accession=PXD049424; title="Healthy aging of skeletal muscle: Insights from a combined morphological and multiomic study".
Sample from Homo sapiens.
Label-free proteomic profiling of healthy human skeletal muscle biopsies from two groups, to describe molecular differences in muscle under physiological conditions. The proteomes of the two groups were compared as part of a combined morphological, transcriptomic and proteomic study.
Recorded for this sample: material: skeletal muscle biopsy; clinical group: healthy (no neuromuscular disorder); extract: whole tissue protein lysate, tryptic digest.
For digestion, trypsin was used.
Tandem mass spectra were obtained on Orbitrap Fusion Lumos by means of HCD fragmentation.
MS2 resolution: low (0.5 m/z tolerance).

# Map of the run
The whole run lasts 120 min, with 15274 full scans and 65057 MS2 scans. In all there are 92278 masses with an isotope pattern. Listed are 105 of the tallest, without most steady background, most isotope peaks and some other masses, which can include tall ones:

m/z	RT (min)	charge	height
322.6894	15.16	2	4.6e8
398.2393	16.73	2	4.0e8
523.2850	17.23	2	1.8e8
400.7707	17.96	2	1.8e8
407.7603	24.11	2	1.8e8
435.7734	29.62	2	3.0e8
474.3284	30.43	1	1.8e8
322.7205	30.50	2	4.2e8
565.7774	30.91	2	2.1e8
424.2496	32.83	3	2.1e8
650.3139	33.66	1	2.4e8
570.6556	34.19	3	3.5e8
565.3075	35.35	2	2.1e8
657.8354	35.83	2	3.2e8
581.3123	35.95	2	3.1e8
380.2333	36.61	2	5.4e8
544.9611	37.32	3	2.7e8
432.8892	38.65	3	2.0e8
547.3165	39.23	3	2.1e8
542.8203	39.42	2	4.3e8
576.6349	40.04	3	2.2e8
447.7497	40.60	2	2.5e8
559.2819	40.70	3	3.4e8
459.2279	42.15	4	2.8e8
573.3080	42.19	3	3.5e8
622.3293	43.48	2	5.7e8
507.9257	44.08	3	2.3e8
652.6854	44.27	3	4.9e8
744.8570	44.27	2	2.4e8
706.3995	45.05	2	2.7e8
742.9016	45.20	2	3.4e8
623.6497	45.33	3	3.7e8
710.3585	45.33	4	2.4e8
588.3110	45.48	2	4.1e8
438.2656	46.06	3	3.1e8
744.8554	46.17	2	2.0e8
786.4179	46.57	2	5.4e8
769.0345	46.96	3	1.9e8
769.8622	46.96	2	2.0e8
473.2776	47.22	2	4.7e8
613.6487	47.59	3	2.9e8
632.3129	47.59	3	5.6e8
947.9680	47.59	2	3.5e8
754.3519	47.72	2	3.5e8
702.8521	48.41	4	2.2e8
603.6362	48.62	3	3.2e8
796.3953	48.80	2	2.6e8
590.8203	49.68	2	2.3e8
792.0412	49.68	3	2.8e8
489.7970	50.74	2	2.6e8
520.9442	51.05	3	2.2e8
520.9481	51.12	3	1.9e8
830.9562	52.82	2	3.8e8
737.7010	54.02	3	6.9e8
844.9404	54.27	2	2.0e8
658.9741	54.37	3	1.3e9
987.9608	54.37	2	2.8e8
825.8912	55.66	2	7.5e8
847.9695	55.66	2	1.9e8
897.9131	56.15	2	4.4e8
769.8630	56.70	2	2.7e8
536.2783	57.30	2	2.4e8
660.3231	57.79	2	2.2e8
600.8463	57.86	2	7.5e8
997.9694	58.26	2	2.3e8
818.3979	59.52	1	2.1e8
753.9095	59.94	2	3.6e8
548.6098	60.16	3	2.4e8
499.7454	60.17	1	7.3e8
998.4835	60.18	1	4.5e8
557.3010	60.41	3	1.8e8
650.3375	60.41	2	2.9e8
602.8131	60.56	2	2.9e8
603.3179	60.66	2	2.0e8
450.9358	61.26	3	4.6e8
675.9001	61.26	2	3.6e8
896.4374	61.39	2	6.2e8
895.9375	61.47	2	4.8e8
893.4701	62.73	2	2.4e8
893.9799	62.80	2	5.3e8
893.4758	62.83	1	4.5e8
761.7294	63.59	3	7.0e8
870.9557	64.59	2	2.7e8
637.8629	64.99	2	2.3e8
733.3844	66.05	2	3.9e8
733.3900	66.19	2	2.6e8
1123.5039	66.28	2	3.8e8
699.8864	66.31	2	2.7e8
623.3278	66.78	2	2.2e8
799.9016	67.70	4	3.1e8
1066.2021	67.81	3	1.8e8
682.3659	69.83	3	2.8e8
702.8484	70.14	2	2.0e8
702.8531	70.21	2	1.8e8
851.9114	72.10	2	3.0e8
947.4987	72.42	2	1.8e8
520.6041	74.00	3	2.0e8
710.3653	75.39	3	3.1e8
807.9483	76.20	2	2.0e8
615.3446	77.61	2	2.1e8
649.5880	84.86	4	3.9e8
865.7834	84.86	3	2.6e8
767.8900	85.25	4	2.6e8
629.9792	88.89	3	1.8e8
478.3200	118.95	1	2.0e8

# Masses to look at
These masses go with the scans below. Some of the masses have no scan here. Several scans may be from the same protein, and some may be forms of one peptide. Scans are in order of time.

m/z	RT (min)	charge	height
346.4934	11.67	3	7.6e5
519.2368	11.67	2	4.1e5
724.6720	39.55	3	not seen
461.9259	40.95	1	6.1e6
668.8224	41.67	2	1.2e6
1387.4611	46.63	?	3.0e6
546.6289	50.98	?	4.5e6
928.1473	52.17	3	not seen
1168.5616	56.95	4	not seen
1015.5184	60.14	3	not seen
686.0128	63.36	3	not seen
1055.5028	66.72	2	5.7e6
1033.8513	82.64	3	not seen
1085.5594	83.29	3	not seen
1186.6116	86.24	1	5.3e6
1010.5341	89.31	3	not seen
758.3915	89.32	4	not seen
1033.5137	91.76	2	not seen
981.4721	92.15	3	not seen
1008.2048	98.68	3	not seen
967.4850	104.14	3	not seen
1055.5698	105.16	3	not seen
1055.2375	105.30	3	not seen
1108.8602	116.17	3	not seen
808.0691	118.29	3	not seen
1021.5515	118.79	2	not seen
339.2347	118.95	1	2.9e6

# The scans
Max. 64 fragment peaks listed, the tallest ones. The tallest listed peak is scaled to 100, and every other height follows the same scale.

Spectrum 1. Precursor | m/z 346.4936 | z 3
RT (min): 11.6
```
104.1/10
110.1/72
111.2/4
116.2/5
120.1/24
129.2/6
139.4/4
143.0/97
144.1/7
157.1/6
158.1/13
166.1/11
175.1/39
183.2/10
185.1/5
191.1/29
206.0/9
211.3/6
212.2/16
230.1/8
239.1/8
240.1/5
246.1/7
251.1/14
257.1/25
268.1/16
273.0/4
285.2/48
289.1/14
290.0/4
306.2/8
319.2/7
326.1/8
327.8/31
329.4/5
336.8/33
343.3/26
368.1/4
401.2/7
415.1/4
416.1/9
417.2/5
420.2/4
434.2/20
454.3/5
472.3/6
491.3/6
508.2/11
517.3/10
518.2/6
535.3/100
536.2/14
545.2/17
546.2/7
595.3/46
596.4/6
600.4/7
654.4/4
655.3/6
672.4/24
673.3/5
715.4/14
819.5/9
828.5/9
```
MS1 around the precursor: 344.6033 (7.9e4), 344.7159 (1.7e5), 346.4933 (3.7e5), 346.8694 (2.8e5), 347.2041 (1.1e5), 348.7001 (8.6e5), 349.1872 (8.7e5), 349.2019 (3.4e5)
Leading candidate: SMFHTQMR
Estimated confidence: 99%
Protein: Histone-lysine N-methyltransferase SMYD1 (SMYD1, Q8NB12)
Explained peaks: 175.1 y(1); 306.2 y(2); 434.2 y(3); 535.3 y(4); 672.4 y(5); 336.8 y(5)²⁺; 819.5 y(6); 157.1 y(1)-H2O; 158.1 y(1)-NH3; 289.1 y(2)-NH3; 416.1 y(3)-H2O; 517.3 y(4)-H2O; 327.8 y(5)-H2O²⁺; 191.1 a(2); 104.1 imm. M; 110.1 imm. H; 120.1 imm. F; 536.2 y(4) iso1; 673.3 y(5) iso1

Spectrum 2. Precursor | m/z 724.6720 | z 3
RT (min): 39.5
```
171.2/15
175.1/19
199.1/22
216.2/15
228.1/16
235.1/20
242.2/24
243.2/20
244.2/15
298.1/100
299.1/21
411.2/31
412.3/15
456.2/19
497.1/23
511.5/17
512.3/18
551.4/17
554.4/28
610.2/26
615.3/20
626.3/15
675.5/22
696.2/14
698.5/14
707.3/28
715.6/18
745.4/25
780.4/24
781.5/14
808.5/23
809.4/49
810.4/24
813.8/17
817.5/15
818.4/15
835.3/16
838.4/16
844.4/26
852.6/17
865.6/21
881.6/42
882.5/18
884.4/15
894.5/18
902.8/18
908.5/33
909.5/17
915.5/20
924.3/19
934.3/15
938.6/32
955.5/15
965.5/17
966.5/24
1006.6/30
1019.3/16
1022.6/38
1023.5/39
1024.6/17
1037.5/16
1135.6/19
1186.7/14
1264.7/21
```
Leading candidate: AGLTNWHAGNIEVGHGM(ox)IC(triox)K
Estimated confidence: 45%
Protein: Histone-lysine N-methyltransferase SMYD1 (SMYD1, Q8NB12), if the peptide is right
Explained peaks: 298.1 y(2); 411.2 y(3); 615.3 y(5); 809.4 y(7); 1037.5 y(9); 915.5 y(16)²⁺; 242.2 b(3); 780.4 b(7); 1135.6 b(11); 881.6 b(17)²⁺; 908.5 b(9) or y(8); 1022.6 b(10) or y(18)²⁺; 1264.7 y(11) or b(12); 781.5 b(7) iso1; 810.4 y(7) iso1

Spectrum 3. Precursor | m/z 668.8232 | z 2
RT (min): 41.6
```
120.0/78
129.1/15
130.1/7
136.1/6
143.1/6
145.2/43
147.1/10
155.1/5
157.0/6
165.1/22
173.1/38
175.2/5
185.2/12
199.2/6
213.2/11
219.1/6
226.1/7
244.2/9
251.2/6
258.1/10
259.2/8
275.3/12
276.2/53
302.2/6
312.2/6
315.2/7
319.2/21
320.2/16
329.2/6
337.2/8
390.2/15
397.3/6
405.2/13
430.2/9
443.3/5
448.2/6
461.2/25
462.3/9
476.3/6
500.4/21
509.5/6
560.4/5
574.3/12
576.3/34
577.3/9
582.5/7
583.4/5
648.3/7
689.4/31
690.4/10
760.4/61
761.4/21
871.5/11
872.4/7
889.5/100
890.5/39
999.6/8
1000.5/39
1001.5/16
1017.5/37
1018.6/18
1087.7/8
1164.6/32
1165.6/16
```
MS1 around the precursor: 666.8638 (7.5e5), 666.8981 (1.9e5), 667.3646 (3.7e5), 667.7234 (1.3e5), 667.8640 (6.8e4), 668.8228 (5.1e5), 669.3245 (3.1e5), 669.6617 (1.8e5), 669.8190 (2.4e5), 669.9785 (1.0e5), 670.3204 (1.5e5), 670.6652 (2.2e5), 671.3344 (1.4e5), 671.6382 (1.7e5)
Leading candidate: TAFQEALDAAGDK
Estimated confidence: 99%
Protein: Thioredoxin (TXN, P10599)
Explained peaks: 147.1 y(1); 319.2 y(3); 390.2 y(4); 461.2 y(5); 576.3 y(6); 689.4 y(7); 760.4 y(8); 889.5 y(9); 1017.5 y(10); 509.5 y(10)²⁺; 1164.6 y(11); 173.1 b(2); 320.2 b(3); 448.2 b(4); 577.3 b(5); 648.3 b(6); 129.1 y(1)-H2O; 244.2 y(2)-H2O; 443.3 y(5)-H2O; 871.5 y(9)-H2O; 999.6 y(10)-H2O; 500.4 y(10)-H2O²⁺; 155.1 b(2)-H2O; 430.2 b(4)-H2O; 560.4 b(5)-NH3; 145.2 a(2); 1000.5 b(10)-H2O or y(10)-NH3; 120.0 imm. F; 462.3 y(5) iso1; 690.4 y(7) iso1; 890.5 y(9) iso1; 1165.6 y(11) iso1

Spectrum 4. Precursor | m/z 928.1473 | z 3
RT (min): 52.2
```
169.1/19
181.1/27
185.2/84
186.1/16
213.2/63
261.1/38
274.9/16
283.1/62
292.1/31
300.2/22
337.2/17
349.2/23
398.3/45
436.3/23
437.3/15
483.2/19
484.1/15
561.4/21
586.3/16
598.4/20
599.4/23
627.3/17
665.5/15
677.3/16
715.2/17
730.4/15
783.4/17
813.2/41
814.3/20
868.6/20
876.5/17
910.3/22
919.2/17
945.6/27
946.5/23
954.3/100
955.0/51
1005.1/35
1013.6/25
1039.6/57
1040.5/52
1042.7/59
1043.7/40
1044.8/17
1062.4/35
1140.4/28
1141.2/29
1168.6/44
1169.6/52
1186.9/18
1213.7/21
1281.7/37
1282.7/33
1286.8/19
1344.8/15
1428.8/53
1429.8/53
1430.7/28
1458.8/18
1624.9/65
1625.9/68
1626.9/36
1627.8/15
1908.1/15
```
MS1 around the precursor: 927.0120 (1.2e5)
Leading candidate: VIYQGVNTPGQPVFLEGQQ(deam)QSLHNK
Estimated confidence: 25%
Next best: VIYQGVNTPGQPVFLEGQ(deam)QQSLHNK - 25%; VIYQGVNTPGQPVFLEGQQQ(deam)SLHNK - 25%; VIYQGVNTPGQ(deam)PVFLEGQQQSLHNK - 10%
Protein: Isoform 4 of Myosin-binding protein C, slow-type (MYBPC1, Q00872-4) (or a close relative)
Explained peaks for the leading candidate: 261.1 y(2); 398.3 y(3); 598.4 y(5); 1169.6 y(10); 1282.7 y(11); 1429.8 y(12); 715.2 y(12)²⁺; 813.2 y(14)²⁺; 1908.1 y(17); 954.3 y(17)²⁺; 1005.1 y(18)²⁺; 1062.4 y(19)²⁺; 1140.4 y(21)²⁺; 213.2 b(2); 561.4 b(5); 677.3 b(13)²⁺; 868.6 y(15)-H2O²⁺; 945.6 y(17)-H2O²⁺; 185.2 a(2); 1430.7 y(12) iso1

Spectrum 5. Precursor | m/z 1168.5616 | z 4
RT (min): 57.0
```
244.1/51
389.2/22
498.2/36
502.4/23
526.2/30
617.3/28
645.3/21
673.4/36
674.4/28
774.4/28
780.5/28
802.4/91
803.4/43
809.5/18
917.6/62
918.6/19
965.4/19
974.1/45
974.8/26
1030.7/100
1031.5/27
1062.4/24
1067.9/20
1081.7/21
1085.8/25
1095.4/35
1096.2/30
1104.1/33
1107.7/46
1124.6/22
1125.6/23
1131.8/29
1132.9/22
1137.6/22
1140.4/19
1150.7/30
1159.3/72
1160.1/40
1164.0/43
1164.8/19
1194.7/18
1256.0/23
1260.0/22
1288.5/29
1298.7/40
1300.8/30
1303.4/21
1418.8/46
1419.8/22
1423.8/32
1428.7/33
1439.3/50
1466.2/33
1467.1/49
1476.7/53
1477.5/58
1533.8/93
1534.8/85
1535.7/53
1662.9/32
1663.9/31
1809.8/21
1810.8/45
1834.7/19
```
Leading candidate: unassigned

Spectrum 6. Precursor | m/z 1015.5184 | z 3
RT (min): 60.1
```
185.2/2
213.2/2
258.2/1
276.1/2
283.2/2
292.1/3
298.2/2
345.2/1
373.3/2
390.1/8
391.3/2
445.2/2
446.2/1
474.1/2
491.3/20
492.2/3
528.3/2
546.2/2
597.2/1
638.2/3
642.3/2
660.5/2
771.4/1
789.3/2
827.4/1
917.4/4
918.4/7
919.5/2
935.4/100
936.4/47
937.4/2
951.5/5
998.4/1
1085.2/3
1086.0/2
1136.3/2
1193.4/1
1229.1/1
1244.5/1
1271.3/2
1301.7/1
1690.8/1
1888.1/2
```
Leading candidate: VIYQGVNTPGQPVFLEGQQQSLHNKDF as its M+1 isotope
Estimated confidence: 50%
Next best: VIYQGVN(deam)TPGQPVFLEGQQQSLHNKDF - 5%
Protein: Isoform 4 of Myosin-binding protein C, slow-type (MYBPC1, Q00872-4) (or a close relative), if the peptide is right
Explained peaks for the leading candidate: 1085.2 y(19)²⁺; 213.2 b(2); 935.4 y(16)-H2O²⁺ or y(16)-NH3²⁺

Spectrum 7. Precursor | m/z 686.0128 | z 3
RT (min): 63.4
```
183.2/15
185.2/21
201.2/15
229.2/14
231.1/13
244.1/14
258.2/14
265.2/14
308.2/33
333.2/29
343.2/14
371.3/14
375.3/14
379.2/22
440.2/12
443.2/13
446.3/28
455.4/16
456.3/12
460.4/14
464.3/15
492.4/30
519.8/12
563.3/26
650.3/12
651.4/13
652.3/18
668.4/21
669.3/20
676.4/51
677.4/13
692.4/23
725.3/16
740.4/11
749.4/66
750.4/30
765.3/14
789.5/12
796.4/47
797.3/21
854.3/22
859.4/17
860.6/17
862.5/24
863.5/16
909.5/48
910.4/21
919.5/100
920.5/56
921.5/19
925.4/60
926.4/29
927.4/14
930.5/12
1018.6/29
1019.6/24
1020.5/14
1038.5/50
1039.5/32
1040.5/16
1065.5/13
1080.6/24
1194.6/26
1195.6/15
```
Leading candidate: VAHALAEGLGVIAC(gsh)IGEK
Estimated confidence: 90%
Protein: Triosephosphate isomerase (TPI1, P60174)
Explained peaks: 333.2 y(3); 446.3 y(4); 854.3 y(5); 925.4 y(6); 1038.5 y(7); 519.8 y(7)²⁺; 1194.6 y(9); 308.2 b(3); 379.2 b(4); 492.4 b(5); 563.3 b(6); 692.4 b(7); 749.4 b(8); 375.3 b(8)²⁺; 919.5 b(10); 460.4 b(10)²⁺; 1018.6 b(11); 258.2 y(2)-H2O; 464.3 a(5); 862.5 b(9) or b(15)²⁺; 750.4 b(8) iso1; 920.5 b(10) iso1; 926.4 y(6) iso1; 1019.6 b(11) iso1; 1039.5 y(7) iso1; 1195.6 y(9) iso1

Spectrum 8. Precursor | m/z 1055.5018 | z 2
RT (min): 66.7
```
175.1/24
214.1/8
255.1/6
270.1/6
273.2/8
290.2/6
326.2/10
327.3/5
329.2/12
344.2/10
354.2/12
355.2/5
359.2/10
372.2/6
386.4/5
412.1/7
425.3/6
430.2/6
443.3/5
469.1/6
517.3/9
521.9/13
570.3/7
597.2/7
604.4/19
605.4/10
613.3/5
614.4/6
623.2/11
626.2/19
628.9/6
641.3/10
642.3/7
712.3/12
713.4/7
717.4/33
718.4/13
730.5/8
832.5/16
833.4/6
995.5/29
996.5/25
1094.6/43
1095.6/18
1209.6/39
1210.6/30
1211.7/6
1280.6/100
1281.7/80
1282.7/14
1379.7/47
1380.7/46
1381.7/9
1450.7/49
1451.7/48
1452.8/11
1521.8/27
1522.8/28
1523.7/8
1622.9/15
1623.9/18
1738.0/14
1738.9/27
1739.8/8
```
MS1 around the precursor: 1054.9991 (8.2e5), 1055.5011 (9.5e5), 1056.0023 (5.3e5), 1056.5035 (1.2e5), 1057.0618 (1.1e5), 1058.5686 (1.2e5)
Leading candidate: GTGGVDTAAVADVYDISNIDR as its M+1 isotope
Estimated confidence: 30%
Protein: Creatine kinase S-type, mitochondrial (CKMT2, P17540), if the peptide is right
Explained peaks: 175.1 y(1); 290.2 y(2); 517.3 y(4); 604.4 y(5); 717.4 y(6); 832.5 y(7); 995.5 y(8); 1094.6 y(9); 1209.6 y(10); 1280.6 y(11); 1379.7 y(12); 1450.7 y(13); 1521.8 y(14); 1622.9 y(15); 1738.0 y(16); 372.2 b(5); 730.5 b(9); 255.1 b(4)-H2O; 354.2 b(5)-H2O; 469.1 b(6)-H2O; 570.3 b(7)-H2O; 641.3 b(8)-H2O; 712.3 b(9)-H2O; 344.2 a(5); 718.4 y(6) iso1; 833.4 y(7) iso1; 1095.6 y(9) iso1; 1210.6 y(10) iso1; 1281.7 y(11) iso1; 1380.7 y(12) iso1; 1451.7 y(13) iso1; 1522.8 y(14) iso1; 1623.9 y(15) iso1

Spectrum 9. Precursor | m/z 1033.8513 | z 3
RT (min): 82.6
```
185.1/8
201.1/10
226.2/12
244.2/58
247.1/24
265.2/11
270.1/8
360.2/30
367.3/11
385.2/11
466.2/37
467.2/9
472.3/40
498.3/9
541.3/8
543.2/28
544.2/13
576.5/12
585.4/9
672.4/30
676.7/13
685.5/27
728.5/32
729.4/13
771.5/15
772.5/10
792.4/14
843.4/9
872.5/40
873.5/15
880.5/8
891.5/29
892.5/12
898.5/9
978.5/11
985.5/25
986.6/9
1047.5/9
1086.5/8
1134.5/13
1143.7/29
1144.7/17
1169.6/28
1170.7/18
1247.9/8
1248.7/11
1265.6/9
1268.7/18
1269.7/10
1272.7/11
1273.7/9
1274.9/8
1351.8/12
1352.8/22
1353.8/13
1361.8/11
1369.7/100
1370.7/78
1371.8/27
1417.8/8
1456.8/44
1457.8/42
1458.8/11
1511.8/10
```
Leading candidate: YTLPPGVDPTQVSSSLSPEGTLTVEAPMPK as its M+1 isotope
Estimated confidence: 45%
Next best: YTLPPGVDPTQ(deam)VSSSLSPEGTLTVEAPMPK - 15%
Protein: Heat shock protein beta-1 (HSPB1, P04792), if the peptide is right
Explained peaks for the leading candidate: 244.2 y(2); 472.3 y(4); 543.2 y(5); 672.4 y(6); 771.5 y(7); 872.5 y(8); 985.5 y(9); 1086.5 y(10); 1143.7 y(11); 1272.7 y(12); 1369.7 y(13); 685.5 y(13)²⁺; 1456.8 y(14); 1417.8 y(28)²⁺; 265.2 b(2); 728.5 b(7); 843.4 b(8); 1169.6 b(11); 1268.7 b(12); 978.5 b(19)²⁺; 226.2 y(2)-H2O; 1351.8 y(13)-H2O; 247.1 b(2)-H2O; 360.2 b(3)-H2O; 1511.8 b(15)-H2O; 544.2 y(5) iso1; 729.4 b(7) iso1; 873.5 y(8) iso1; 986.6 y(9) iso1; 1144.7 y(11) iso1; 1170.7 b(11) iso1; 1269.7 b(12) iso1; 1273.7 y(12) iso1; 1370.7 y(13) iso1; 1457.8 y(14) iso1

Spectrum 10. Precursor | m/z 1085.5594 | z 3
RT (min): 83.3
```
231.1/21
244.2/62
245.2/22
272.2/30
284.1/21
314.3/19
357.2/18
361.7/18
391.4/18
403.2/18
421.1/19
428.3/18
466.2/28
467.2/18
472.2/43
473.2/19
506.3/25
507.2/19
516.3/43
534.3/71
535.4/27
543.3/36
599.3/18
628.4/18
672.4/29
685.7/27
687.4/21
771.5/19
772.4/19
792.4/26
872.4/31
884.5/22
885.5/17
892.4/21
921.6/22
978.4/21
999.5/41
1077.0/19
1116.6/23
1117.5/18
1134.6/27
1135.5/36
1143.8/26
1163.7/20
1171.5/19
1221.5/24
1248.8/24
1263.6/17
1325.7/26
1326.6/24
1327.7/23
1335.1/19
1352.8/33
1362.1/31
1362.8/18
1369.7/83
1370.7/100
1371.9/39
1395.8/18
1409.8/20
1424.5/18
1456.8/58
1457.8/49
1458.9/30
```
Leading candidate: unidentified

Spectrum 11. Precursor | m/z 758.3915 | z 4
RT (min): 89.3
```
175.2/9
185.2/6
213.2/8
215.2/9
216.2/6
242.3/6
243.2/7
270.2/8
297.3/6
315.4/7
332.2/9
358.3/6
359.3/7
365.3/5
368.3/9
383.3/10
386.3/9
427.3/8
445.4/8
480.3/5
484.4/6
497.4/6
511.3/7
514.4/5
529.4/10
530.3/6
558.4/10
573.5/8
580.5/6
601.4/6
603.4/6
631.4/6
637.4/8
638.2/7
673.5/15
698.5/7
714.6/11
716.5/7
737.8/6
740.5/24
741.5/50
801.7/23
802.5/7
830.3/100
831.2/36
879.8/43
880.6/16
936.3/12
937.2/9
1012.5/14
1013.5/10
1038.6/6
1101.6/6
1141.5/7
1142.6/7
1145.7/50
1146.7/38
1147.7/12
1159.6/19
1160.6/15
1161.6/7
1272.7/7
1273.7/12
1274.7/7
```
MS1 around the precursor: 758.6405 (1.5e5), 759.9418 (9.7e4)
Leading candidate: ELASQPDVDGFLVGGASLKPEFVDIINAK as its M+1 isotope
Estimated confidence: 30%
Protein: Triosephosphate isomerase (TPI1, P60174), if the peptide is right
Explained peaks: 332.2 y(3); 445.4 y(4); 558.4 y(5); 1145.7 y(10); 573.5 y(10)²⁺; 1273.7 y(11); 801.7 y(15)²⁺; 830.3 y(16)²⁺; 879.8 y(17)²⁺; 936.3 y(18)²⁺; 243.2 b(2); 529.4 b(5); 741.5 b(7); 1012.5 b(10); 1159.6 b(11); 1272.7 b(12); 427.3 y(4)-H2O; 383.3 b(4)-H2O; 511.3 b(5)-H2O; 1141.5 b(11)-H2O; 215.2 a(2); 673.5 y(6) or y(19)³⁺; 1013.5 b(10) iso1; 1146.7 y(10) iso1; 1160.6 b(11) iso1; 1274.7 y(11) iso1

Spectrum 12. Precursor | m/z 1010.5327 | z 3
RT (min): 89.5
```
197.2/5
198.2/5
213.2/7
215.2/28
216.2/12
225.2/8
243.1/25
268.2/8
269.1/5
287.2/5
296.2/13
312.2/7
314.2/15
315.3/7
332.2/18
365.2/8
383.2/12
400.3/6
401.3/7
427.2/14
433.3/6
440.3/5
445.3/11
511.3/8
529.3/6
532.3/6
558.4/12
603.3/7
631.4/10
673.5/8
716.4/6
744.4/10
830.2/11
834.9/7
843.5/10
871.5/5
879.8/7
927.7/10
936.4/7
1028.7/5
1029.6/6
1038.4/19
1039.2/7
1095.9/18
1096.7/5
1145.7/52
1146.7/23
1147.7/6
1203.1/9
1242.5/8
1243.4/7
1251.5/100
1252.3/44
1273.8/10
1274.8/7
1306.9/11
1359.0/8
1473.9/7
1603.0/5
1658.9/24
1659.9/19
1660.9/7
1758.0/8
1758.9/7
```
Leading candidate: ELASQPDVDGFLVGGASLKPEFVDIINAK
Estimated confidence: 99%
Protein: Triosephosphate isomerase (TPI1, P60174)
Explained peaks: 332.2 y(3); 445.3 y(4); 558.4 y(5); 673.5 y(6); 1145.7 y(10); 1273.8 y(11); 1473.9 y(13); 1658.9 y(16); 830.2 y(16)²⁺; 1758.0 y(17); 879.8 y(17)²⁺; 936.4 y(18)²⁺; 1038.4 y(20)²⁺; 1095.9 y(21)²⁺; 1203.1 y(23)²⁺; 1251.5 y(24)²⁺; 1359.0 y(26)²⁺; 243.1 b(2); 314.2 b(3); 401.3 b(4); 529.3 b(5); 427.2 y(4)-H2O; 225.2 b(2)-H2O; 296.2 b(3)-H2O; 383.2 b(4)-H2O; 511.3 b(5)-H2O; 215.2 a(2); 1146.7 y(10) iso1; 1274.8 y(11) iso1; 1659.9 y(16) iso1; 1758.9 y(17) iso1

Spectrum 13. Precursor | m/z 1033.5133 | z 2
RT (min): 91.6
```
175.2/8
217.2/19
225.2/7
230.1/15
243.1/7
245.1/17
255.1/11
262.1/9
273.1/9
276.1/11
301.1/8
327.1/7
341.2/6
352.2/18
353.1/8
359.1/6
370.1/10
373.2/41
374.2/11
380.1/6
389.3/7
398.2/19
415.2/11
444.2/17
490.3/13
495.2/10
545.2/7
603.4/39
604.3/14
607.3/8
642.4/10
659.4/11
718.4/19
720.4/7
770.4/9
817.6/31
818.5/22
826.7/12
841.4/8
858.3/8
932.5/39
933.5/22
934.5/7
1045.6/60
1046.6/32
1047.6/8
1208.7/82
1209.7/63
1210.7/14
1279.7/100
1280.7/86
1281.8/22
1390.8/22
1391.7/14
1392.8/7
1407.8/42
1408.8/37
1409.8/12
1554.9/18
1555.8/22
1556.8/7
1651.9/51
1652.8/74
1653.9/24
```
Leading candidate: GDGANPFQAYLDVDLTLTR
Estimated confidence: 99%
Protein: Reticulon-2 (RTN2, O75298)
Explained peaks: 175.2 y(1); 276.1 y(2); 389.3 y(3); 490.3 y(4); 603.4 y(5); 718.4 y(6); 817.6 y(7); 932.5 y(8); 1045.6 y(9); 1208.7 y(10); 1279.7 y(11); 1407.8 y(12); 1554.9 y(13); 1651.9 y(14); 826.7 y(14)²⁺; 230.1 b(3); 301.1 b(4); 415.2 b(5); 659.4 b(7); 858.3 b(9); 1390.8 y(12)-NH3; 398.2 b(5)-NH3; 495.2 b(6)-NH3; 642.4 b(7)-NH3; 770.4 b(8)-NH3; 841.4 b(9)-NH3; 273.1 a(4); 604.3 y(5) iso1; 933.5 y(8) iso1; 1046.6 y(9) iso1; 1209.7 y(10) iso1; 1280.7 y(11) iso1; 1391.7 y(12)-NH3 iso1; 1408.8 y(12) iso1; 1555.8 y(13) iso1

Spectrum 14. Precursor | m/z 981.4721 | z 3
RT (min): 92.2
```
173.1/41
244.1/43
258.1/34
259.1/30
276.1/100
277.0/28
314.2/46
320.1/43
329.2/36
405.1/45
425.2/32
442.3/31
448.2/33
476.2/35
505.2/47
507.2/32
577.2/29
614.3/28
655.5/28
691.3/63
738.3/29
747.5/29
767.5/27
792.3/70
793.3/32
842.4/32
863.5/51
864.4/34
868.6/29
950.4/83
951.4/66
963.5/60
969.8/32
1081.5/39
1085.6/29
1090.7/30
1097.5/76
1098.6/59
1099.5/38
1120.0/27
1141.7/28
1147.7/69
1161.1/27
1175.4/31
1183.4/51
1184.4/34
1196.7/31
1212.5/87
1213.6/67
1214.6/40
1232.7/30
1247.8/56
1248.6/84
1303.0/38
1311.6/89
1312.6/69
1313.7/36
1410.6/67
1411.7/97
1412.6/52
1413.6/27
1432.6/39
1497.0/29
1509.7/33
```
Compared with scan 3, the neutral mass is about 1605.76 Da heavier. The peaks in common include that scan's b(2), b(3), b(4) and b(5).
Leading candidate: TAFQEALDAAGDKLVVVDFSATWCGPCK
Estimated confidence: 90%
Protein: Thioredoxin (TXN, P10599)
Explained peaks: 507.2 y(5); 1183.4 y(23)²⁺; 1248.6 y(24)²⁺; 173.1 b(2); 320.1 b(3); 448.2 b(4); 577.2 b(5); 329.2 y(3)-H2O; 747.5 y(14)-H2O²⁺

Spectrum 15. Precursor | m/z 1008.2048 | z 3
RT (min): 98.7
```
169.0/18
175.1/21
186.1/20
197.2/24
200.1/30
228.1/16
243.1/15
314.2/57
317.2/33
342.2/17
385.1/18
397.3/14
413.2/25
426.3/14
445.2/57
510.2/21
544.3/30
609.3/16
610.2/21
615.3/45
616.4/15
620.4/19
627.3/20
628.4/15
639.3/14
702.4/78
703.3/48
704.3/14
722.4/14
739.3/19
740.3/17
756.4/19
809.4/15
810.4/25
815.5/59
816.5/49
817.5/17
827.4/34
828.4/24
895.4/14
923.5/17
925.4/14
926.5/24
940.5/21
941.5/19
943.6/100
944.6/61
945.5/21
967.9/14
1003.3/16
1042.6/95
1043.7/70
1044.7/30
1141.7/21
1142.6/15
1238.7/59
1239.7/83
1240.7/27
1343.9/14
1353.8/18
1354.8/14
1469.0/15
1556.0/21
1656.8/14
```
Leading candidate: AQNVTLEAILQNATSDNPVVQLSAVQAAR as its M+1 isotope
Estimated confidence: 55%
Next best: AQNVTLEAILQNATSDN(deam)PVVQLSAVQAAR - 15%; AQNVTLEAILQNATSDNPVVQ(deam)LSAVQAAR - 5%
Protein: Importin subunit alpha-4 (KPNA3, O00505), if the peptide is right
Explained peaks for the leading candidate: 175.1 y(1); 317.2 y(3); 445.2 y(4); 544.3 y(5); 615.3 y(6); 702.4 y(7); 815.5 y(8); 943.6 y(9); 1042.6 y(10); 1141.7 y(11); 1238.7 y(12); 200.1 b(2); 314.2 b(3); 413.2 b(4); 627.3 b(6); 756.4 b(7); 827.4 b(8); 940.5 b(9); 1239.7 b(24)²⁺; 228.1 y(2)-H2O; 925.4 y(9)-H2O; 926.5 y(9)-NH3; 609.3 b(6)-H2O; 610.2 b(6)-NH3; 739.3 b(7)-NH3; 809.4 b(8)-H2O; 810.4 b(8)-NH3; 923.5 b(9)-NH3; 616.4 y(6) iso1; 944.6 y(9) iso1; 1043.7 y(10) iso1; 1142.6 y(11) iso1

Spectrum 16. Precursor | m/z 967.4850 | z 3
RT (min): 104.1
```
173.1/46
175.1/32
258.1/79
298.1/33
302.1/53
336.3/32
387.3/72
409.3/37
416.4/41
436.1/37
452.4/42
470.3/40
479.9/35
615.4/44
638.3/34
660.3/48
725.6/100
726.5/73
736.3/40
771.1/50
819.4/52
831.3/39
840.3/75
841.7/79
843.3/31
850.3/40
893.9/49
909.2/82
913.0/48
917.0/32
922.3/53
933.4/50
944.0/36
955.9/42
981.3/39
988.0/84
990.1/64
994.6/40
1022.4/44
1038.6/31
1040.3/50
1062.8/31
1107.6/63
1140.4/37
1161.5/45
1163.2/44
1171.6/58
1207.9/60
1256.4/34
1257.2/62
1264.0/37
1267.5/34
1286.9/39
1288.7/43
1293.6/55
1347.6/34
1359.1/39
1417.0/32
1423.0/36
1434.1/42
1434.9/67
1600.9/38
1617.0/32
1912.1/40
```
Leading candidate: TVGMVAGDEESYEVFADLFDPVIKLR
Estimated confidence: 99%
Protein: Creatine kinase S-type, mitochondrial (CKMT2, P17540)
Explained peaks: 175.1 y(1); 416.4 y(3); 725.6 y(6); 840.3 y(7); 1286.9 y(11); 913.0 y(15)²⁺; 1912.1 y(16); 638.3 y(16)³⁺; 1171.6 y(20)²⁺; 258.1 b(3); 843.3 b(16)²⁺; 173.1 a(2)

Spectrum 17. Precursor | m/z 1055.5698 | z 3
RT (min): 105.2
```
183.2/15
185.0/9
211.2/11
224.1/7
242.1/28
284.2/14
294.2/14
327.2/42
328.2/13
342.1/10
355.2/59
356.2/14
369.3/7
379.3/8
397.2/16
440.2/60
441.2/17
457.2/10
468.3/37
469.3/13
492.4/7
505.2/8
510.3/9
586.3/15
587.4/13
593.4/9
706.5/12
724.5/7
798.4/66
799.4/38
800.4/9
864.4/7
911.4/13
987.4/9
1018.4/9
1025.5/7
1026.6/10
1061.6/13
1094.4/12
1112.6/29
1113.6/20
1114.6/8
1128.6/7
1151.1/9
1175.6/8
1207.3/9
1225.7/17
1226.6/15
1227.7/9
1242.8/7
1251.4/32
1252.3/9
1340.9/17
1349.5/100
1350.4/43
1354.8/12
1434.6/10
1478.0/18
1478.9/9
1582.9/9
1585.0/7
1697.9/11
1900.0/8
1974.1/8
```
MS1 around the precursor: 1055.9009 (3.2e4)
Leading candidate: LPSGLPVSLLTLYLDNNKISN(deam)IPDEYFK
Estimated confidence: 45%
Next best: LPSGLPVSLLTLYLDN(deam)NKISNIPDEYFK - 25%; LPSGLPVSLLTLYLDNN(deam)KISNIPDEYFK - 25%
Protein: Lumican (LUM, P51884)
Explained peaks for the leading candidate: 294.2 y(2); 457.2 y(3); 586.3 y(4); 798.4 y(6); 911.4 y(7); 1226.6 y(10); 1697.9 y(14); 1974.1 y(16); 987.4 y(16)²⁺; 1094.4 y(18)²⁺; 1151.1 y(19)²⁺; 1251.4 y(21)²⁺; 1349.5 y(23)²⁺; 1434.6 y(25)²⁺; 1478.0 y(26)²⁺; 211.2 b(2); 355.2 b(4); 468.3 b(5); 864.4 b(9); 1582.9 b(15); 183.2 a(2); 327.2 a(4); 440.2 y(3)-NH3 or a(5); 1026.6 y(8) or b(19)²⁺; 1175.6 b(22)-NH3²⁺ or b(22)-H2O²⁺; 1354.8 b(13) or b(25)²⁺; 356.2 b(4) iso1; 469.3 b(5) iso1; 799.4 y(6) iso1; 1227.7 y(10) iso1

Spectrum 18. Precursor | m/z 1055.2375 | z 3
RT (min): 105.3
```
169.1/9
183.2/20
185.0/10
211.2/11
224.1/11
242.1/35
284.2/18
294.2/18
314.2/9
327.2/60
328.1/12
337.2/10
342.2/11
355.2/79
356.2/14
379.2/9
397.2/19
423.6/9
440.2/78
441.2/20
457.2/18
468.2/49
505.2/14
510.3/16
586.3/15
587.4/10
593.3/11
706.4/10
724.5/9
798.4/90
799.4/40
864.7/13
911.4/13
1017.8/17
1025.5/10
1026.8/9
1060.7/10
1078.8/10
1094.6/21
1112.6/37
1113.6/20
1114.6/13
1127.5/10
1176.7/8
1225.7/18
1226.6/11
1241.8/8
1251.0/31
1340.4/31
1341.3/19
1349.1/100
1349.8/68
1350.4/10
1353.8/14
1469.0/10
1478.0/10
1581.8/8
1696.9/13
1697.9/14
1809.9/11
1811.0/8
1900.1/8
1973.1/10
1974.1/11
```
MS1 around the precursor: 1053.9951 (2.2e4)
Leading candidate: LPSGLPVSLLTLYLDNNKISNIPDEYFK
Estimated confidence: 99%
Protein: Lumican (LUM, P51884)
Explained peaks: 294.2 y(2); 457.2 y(3); 586.3 y(4); 798.4 y(6); 911.4 y(7); 1025.5 y(8); 1112.6 y(9); 1225.7 y(10); 1353.8 y(11); 1581.8 y(13); 1809.9 y(15); 1973.1 y(16); 1251.0 y(21)²⁺; 1349.1 y(23)²⁺; 211.2 b(2); 355.2 b(4); 468.2 b(5); 864.7 b(9); 1078.8 b(11); 1127.5 b(21)²⁺; 1241.8 y(21)-H2O²⁺; 337.2 b(4)-H2O; 1060.7 b(11)-H2O; 183.2 a(2); 327.2 a(4); 440.2 y(3)-NH3 or a(5); 1017.8 b(19)-H2O²⁺ or y(27)³⁺; 1696.9 y(14) or b(16); 356.2 b(4) iso1; 799.4 y(6) iso1; 1113.6 y(9) iso1; 1226.6 y(10) iso1; 1974.1 y(16) iso1

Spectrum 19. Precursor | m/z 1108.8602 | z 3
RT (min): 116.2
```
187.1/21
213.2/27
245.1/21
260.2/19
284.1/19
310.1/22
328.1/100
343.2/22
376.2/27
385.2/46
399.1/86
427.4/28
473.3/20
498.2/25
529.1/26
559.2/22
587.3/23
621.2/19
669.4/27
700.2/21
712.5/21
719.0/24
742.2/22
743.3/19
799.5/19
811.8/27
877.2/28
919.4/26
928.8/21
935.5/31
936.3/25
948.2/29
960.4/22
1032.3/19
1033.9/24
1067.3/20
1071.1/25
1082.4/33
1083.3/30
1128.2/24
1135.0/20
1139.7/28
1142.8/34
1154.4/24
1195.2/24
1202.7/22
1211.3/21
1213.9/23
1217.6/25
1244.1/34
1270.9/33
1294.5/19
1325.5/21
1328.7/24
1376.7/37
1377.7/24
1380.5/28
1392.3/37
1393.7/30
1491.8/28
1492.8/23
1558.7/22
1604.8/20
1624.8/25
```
Leading candidate: VDIVAINDPFIDLNYM(ox)VYMFQYDSTHGK
Estimated confidence: 90%
Protein: Glyceraldehyde-3-phosphate dehydrogenase (GAPDH, P04406)
Explained peaks: 529.1 y(5); 935.5 y(8); 1082.4 y(9); 1376.7 y(11); 328.1 b(3); 427.4 b(4); 498.2 b(5); 310.1 b(3)-H2O; 187.1 a(2) or y(2)-NH3; 1377.7 y(11) iso1

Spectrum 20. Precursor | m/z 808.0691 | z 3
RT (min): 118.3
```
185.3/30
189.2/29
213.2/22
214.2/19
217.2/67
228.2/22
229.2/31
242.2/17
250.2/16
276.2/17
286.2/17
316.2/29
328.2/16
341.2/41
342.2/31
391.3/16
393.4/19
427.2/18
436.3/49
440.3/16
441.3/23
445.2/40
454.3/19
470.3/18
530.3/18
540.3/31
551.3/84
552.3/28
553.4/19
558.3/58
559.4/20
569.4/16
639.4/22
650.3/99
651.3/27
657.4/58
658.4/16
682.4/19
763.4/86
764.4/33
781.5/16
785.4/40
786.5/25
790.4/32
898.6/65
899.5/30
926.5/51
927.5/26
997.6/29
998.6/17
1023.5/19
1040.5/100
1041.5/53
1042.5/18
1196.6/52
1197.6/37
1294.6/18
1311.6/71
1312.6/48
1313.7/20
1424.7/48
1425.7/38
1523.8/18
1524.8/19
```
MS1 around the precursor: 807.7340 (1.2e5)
Leading candidate: SEVELVQIVIDGVN(deam)YLVDC(cam)EK
Estimated confidence: 55%
Next best: SEVELVQ(deam)IVIDGVNYLVDC(cam)EK - 20%; SEVELVQIVIDGVNYLVDC(cam)EK as its M+1 isotope - 15%
Protein: Creatine kinase S-type, mitochondrial (CKMT2, P17540)
Explained peaks for the leading candidate: 276.2 y(2); 436.3 y(3); 551.3 y(4); 650.3 y(5); 763.4 y(6); 926.5 y(7); 1041.5 y(8); 1524.8 y(13); 217.2 b(2); 316.2 b(3); 445.2 b(4); 558.3 b(5); 657.4 b(6); 785.4 b(7); 393.4 b(7)²⁺; 898.6 b(8); 997.6 b(9); 1023.5 y(8)-H2O; 1294.6 y(11)-H2O; 427.2 b(4)-H2O; 540.3 b(5)-H2O; 639.4 b(6)-H2O; 682.4 b(13)-H2O²⁺; 189.2 a(2); 530.3 a(5); 552.3 y(4) iso1; 559.4 b(5) iso1; 651.3 y(5) iso1; 658.4 b(6) iso1; 764.4 y(6) iso1; 786.5 b(7) iso1; 899.5 b(8) iso1; 927.5 y(7) iso1; 998.6 b(9) iso1; 1042.5 y(8) iso1

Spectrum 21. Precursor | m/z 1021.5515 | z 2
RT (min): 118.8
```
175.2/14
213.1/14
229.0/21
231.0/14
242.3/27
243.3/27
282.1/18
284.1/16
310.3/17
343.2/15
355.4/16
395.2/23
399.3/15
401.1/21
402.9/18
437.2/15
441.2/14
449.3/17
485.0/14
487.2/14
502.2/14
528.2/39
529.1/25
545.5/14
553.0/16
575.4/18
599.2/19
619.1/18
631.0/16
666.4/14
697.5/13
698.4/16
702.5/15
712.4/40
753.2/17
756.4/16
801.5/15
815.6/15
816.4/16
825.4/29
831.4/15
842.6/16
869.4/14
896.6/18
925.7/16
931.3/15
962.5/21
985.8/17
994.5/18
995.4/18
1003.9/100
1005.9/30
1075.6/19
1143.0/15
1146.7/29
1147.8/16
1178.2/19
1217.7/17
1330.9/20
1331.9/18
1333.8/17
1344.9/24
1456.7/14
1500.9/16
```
Leading candidate: (fo)-GEAIEAILAALEVVSEPFR
Estimated confidence: 90%
Protein: 26S proteasome non-ATPase regulatory subunit 2 (PSMD2, Q13200)
Explained peaks: 175.2 y(1); 962.5 y(8); 1075.6 y(9); 1146.7 y(10); 1217.7 y(11); 1330.9 y(12); 399.3 b(4); 528.2 b(5); 599.2 b(6); 712.4 b(7); 825.4 b(8); 896.6 b(9); 816.4 y(7)-NH3; 1147.8 y(10) iso1; 1331.9 y(12) iso1

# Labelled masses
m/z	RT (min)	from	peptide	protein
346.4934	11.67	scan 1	SMFHTQMR	SMYD1
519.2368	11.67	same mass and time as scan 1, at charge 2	SMFHTQMR	SMYD1
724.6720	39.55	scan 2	AGLTNWHAGNIEVGHGM(ox)IC(triox)K (only a guess)	SMYD1, if the peptide is right
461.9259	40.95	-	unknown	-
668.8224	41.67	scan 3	TAFQEALDAAGDK	TXN
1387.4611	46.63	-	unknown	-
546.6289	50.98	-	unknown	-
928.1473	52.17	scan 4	VIYQGVNTPGQPVFLEGQQ(deam)QSLHNK (site uncertain)	MYBPC1 (or a close relative)
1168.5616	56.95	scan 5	unknown	-
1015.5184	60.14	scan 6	VIYQGVNTPGQPVFLEGQQQSLHNKDF as its M+1 isotope (uncertain)	MYBPC1 (or a close relative), if the peptide is right
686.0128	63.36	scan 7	VAHALAEGLGVIAC(gsh)IGEK	TPI1
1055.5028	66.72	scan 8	GTGGVDTAAVADVYDISNIDR as its M+1 isotope (only a guess)	CKMT2, if the peptide is right
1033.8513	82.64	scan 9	YTLPPGVDPTQVSSSLSPEGTLTVEAPMPK as its M+1 isotope (only a guess)	HSPB1, if the peptide is right
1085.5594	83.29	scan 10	unknown	-
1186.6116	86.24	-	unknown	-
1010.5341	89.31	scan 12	ELASQPDVDGFLVGGASLKPEFVDIINAK	TPI1
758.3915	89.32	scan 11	ELASQPDVDGFLVGGASLKPEFVDIINAK as its M+1 isotope (only a guess)	TPI1, if the peptide is right
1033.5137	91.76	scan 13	GDGANPFQAYLDVDLTLTR	RTN2
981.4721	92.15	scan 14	TAFQEALDAAGDKLVVVDFSATWCGPCK	TXN
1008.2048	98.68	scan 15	AQNVTLEAILQNATSDNPVVQLSAVQAAR as its M+1 isotope (uncertain)	KPNA3, if the peptide is right
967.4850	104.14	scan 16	TVGMVAGDEESYEVFADLFDPVIKLR	CKMT2
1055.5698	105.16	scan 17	LPSGLPVSLLTLYLDNNKISN(deam)IPDEYFK (site uncertain)	LUM
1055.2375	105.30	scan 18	LPSGLPVSLLTLYLDNNKISNIPDEYFK	LUM
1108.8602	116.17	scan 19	VDIVAINDPFIDLNYM(ox)VYMFQYDSTHGK	GAPDH
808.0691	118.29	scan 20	SEVELVQIVIDGVN(deam)YLVDC(cam)EK (modification uncertain)	CKMT2
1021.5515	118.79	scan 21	(fo)-GEAIEAILAALEVVSEPFR	PSMD2
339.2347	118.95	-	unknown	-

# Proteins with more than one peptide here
- Scans 3 and 14: 2 peptides of Thioredoxin (TXN, P10599). These scans cover residues 9-36 of its 105 residues.
- Scans 7 and 12: 2 peptides of Triosephosphate isomerase (TPI1, P60174). These scans cover residues 114-131 and 220-248 of its 249 residues. Scan 11 may belong here too.
- Scans 16 and 20: 2 peptides of Creatine kinase S-type, mitochondrial (CKMT2, P17540). These scans cover residues 105-130 and 379-399 of its 419 residues. Scan 8 may belong here too.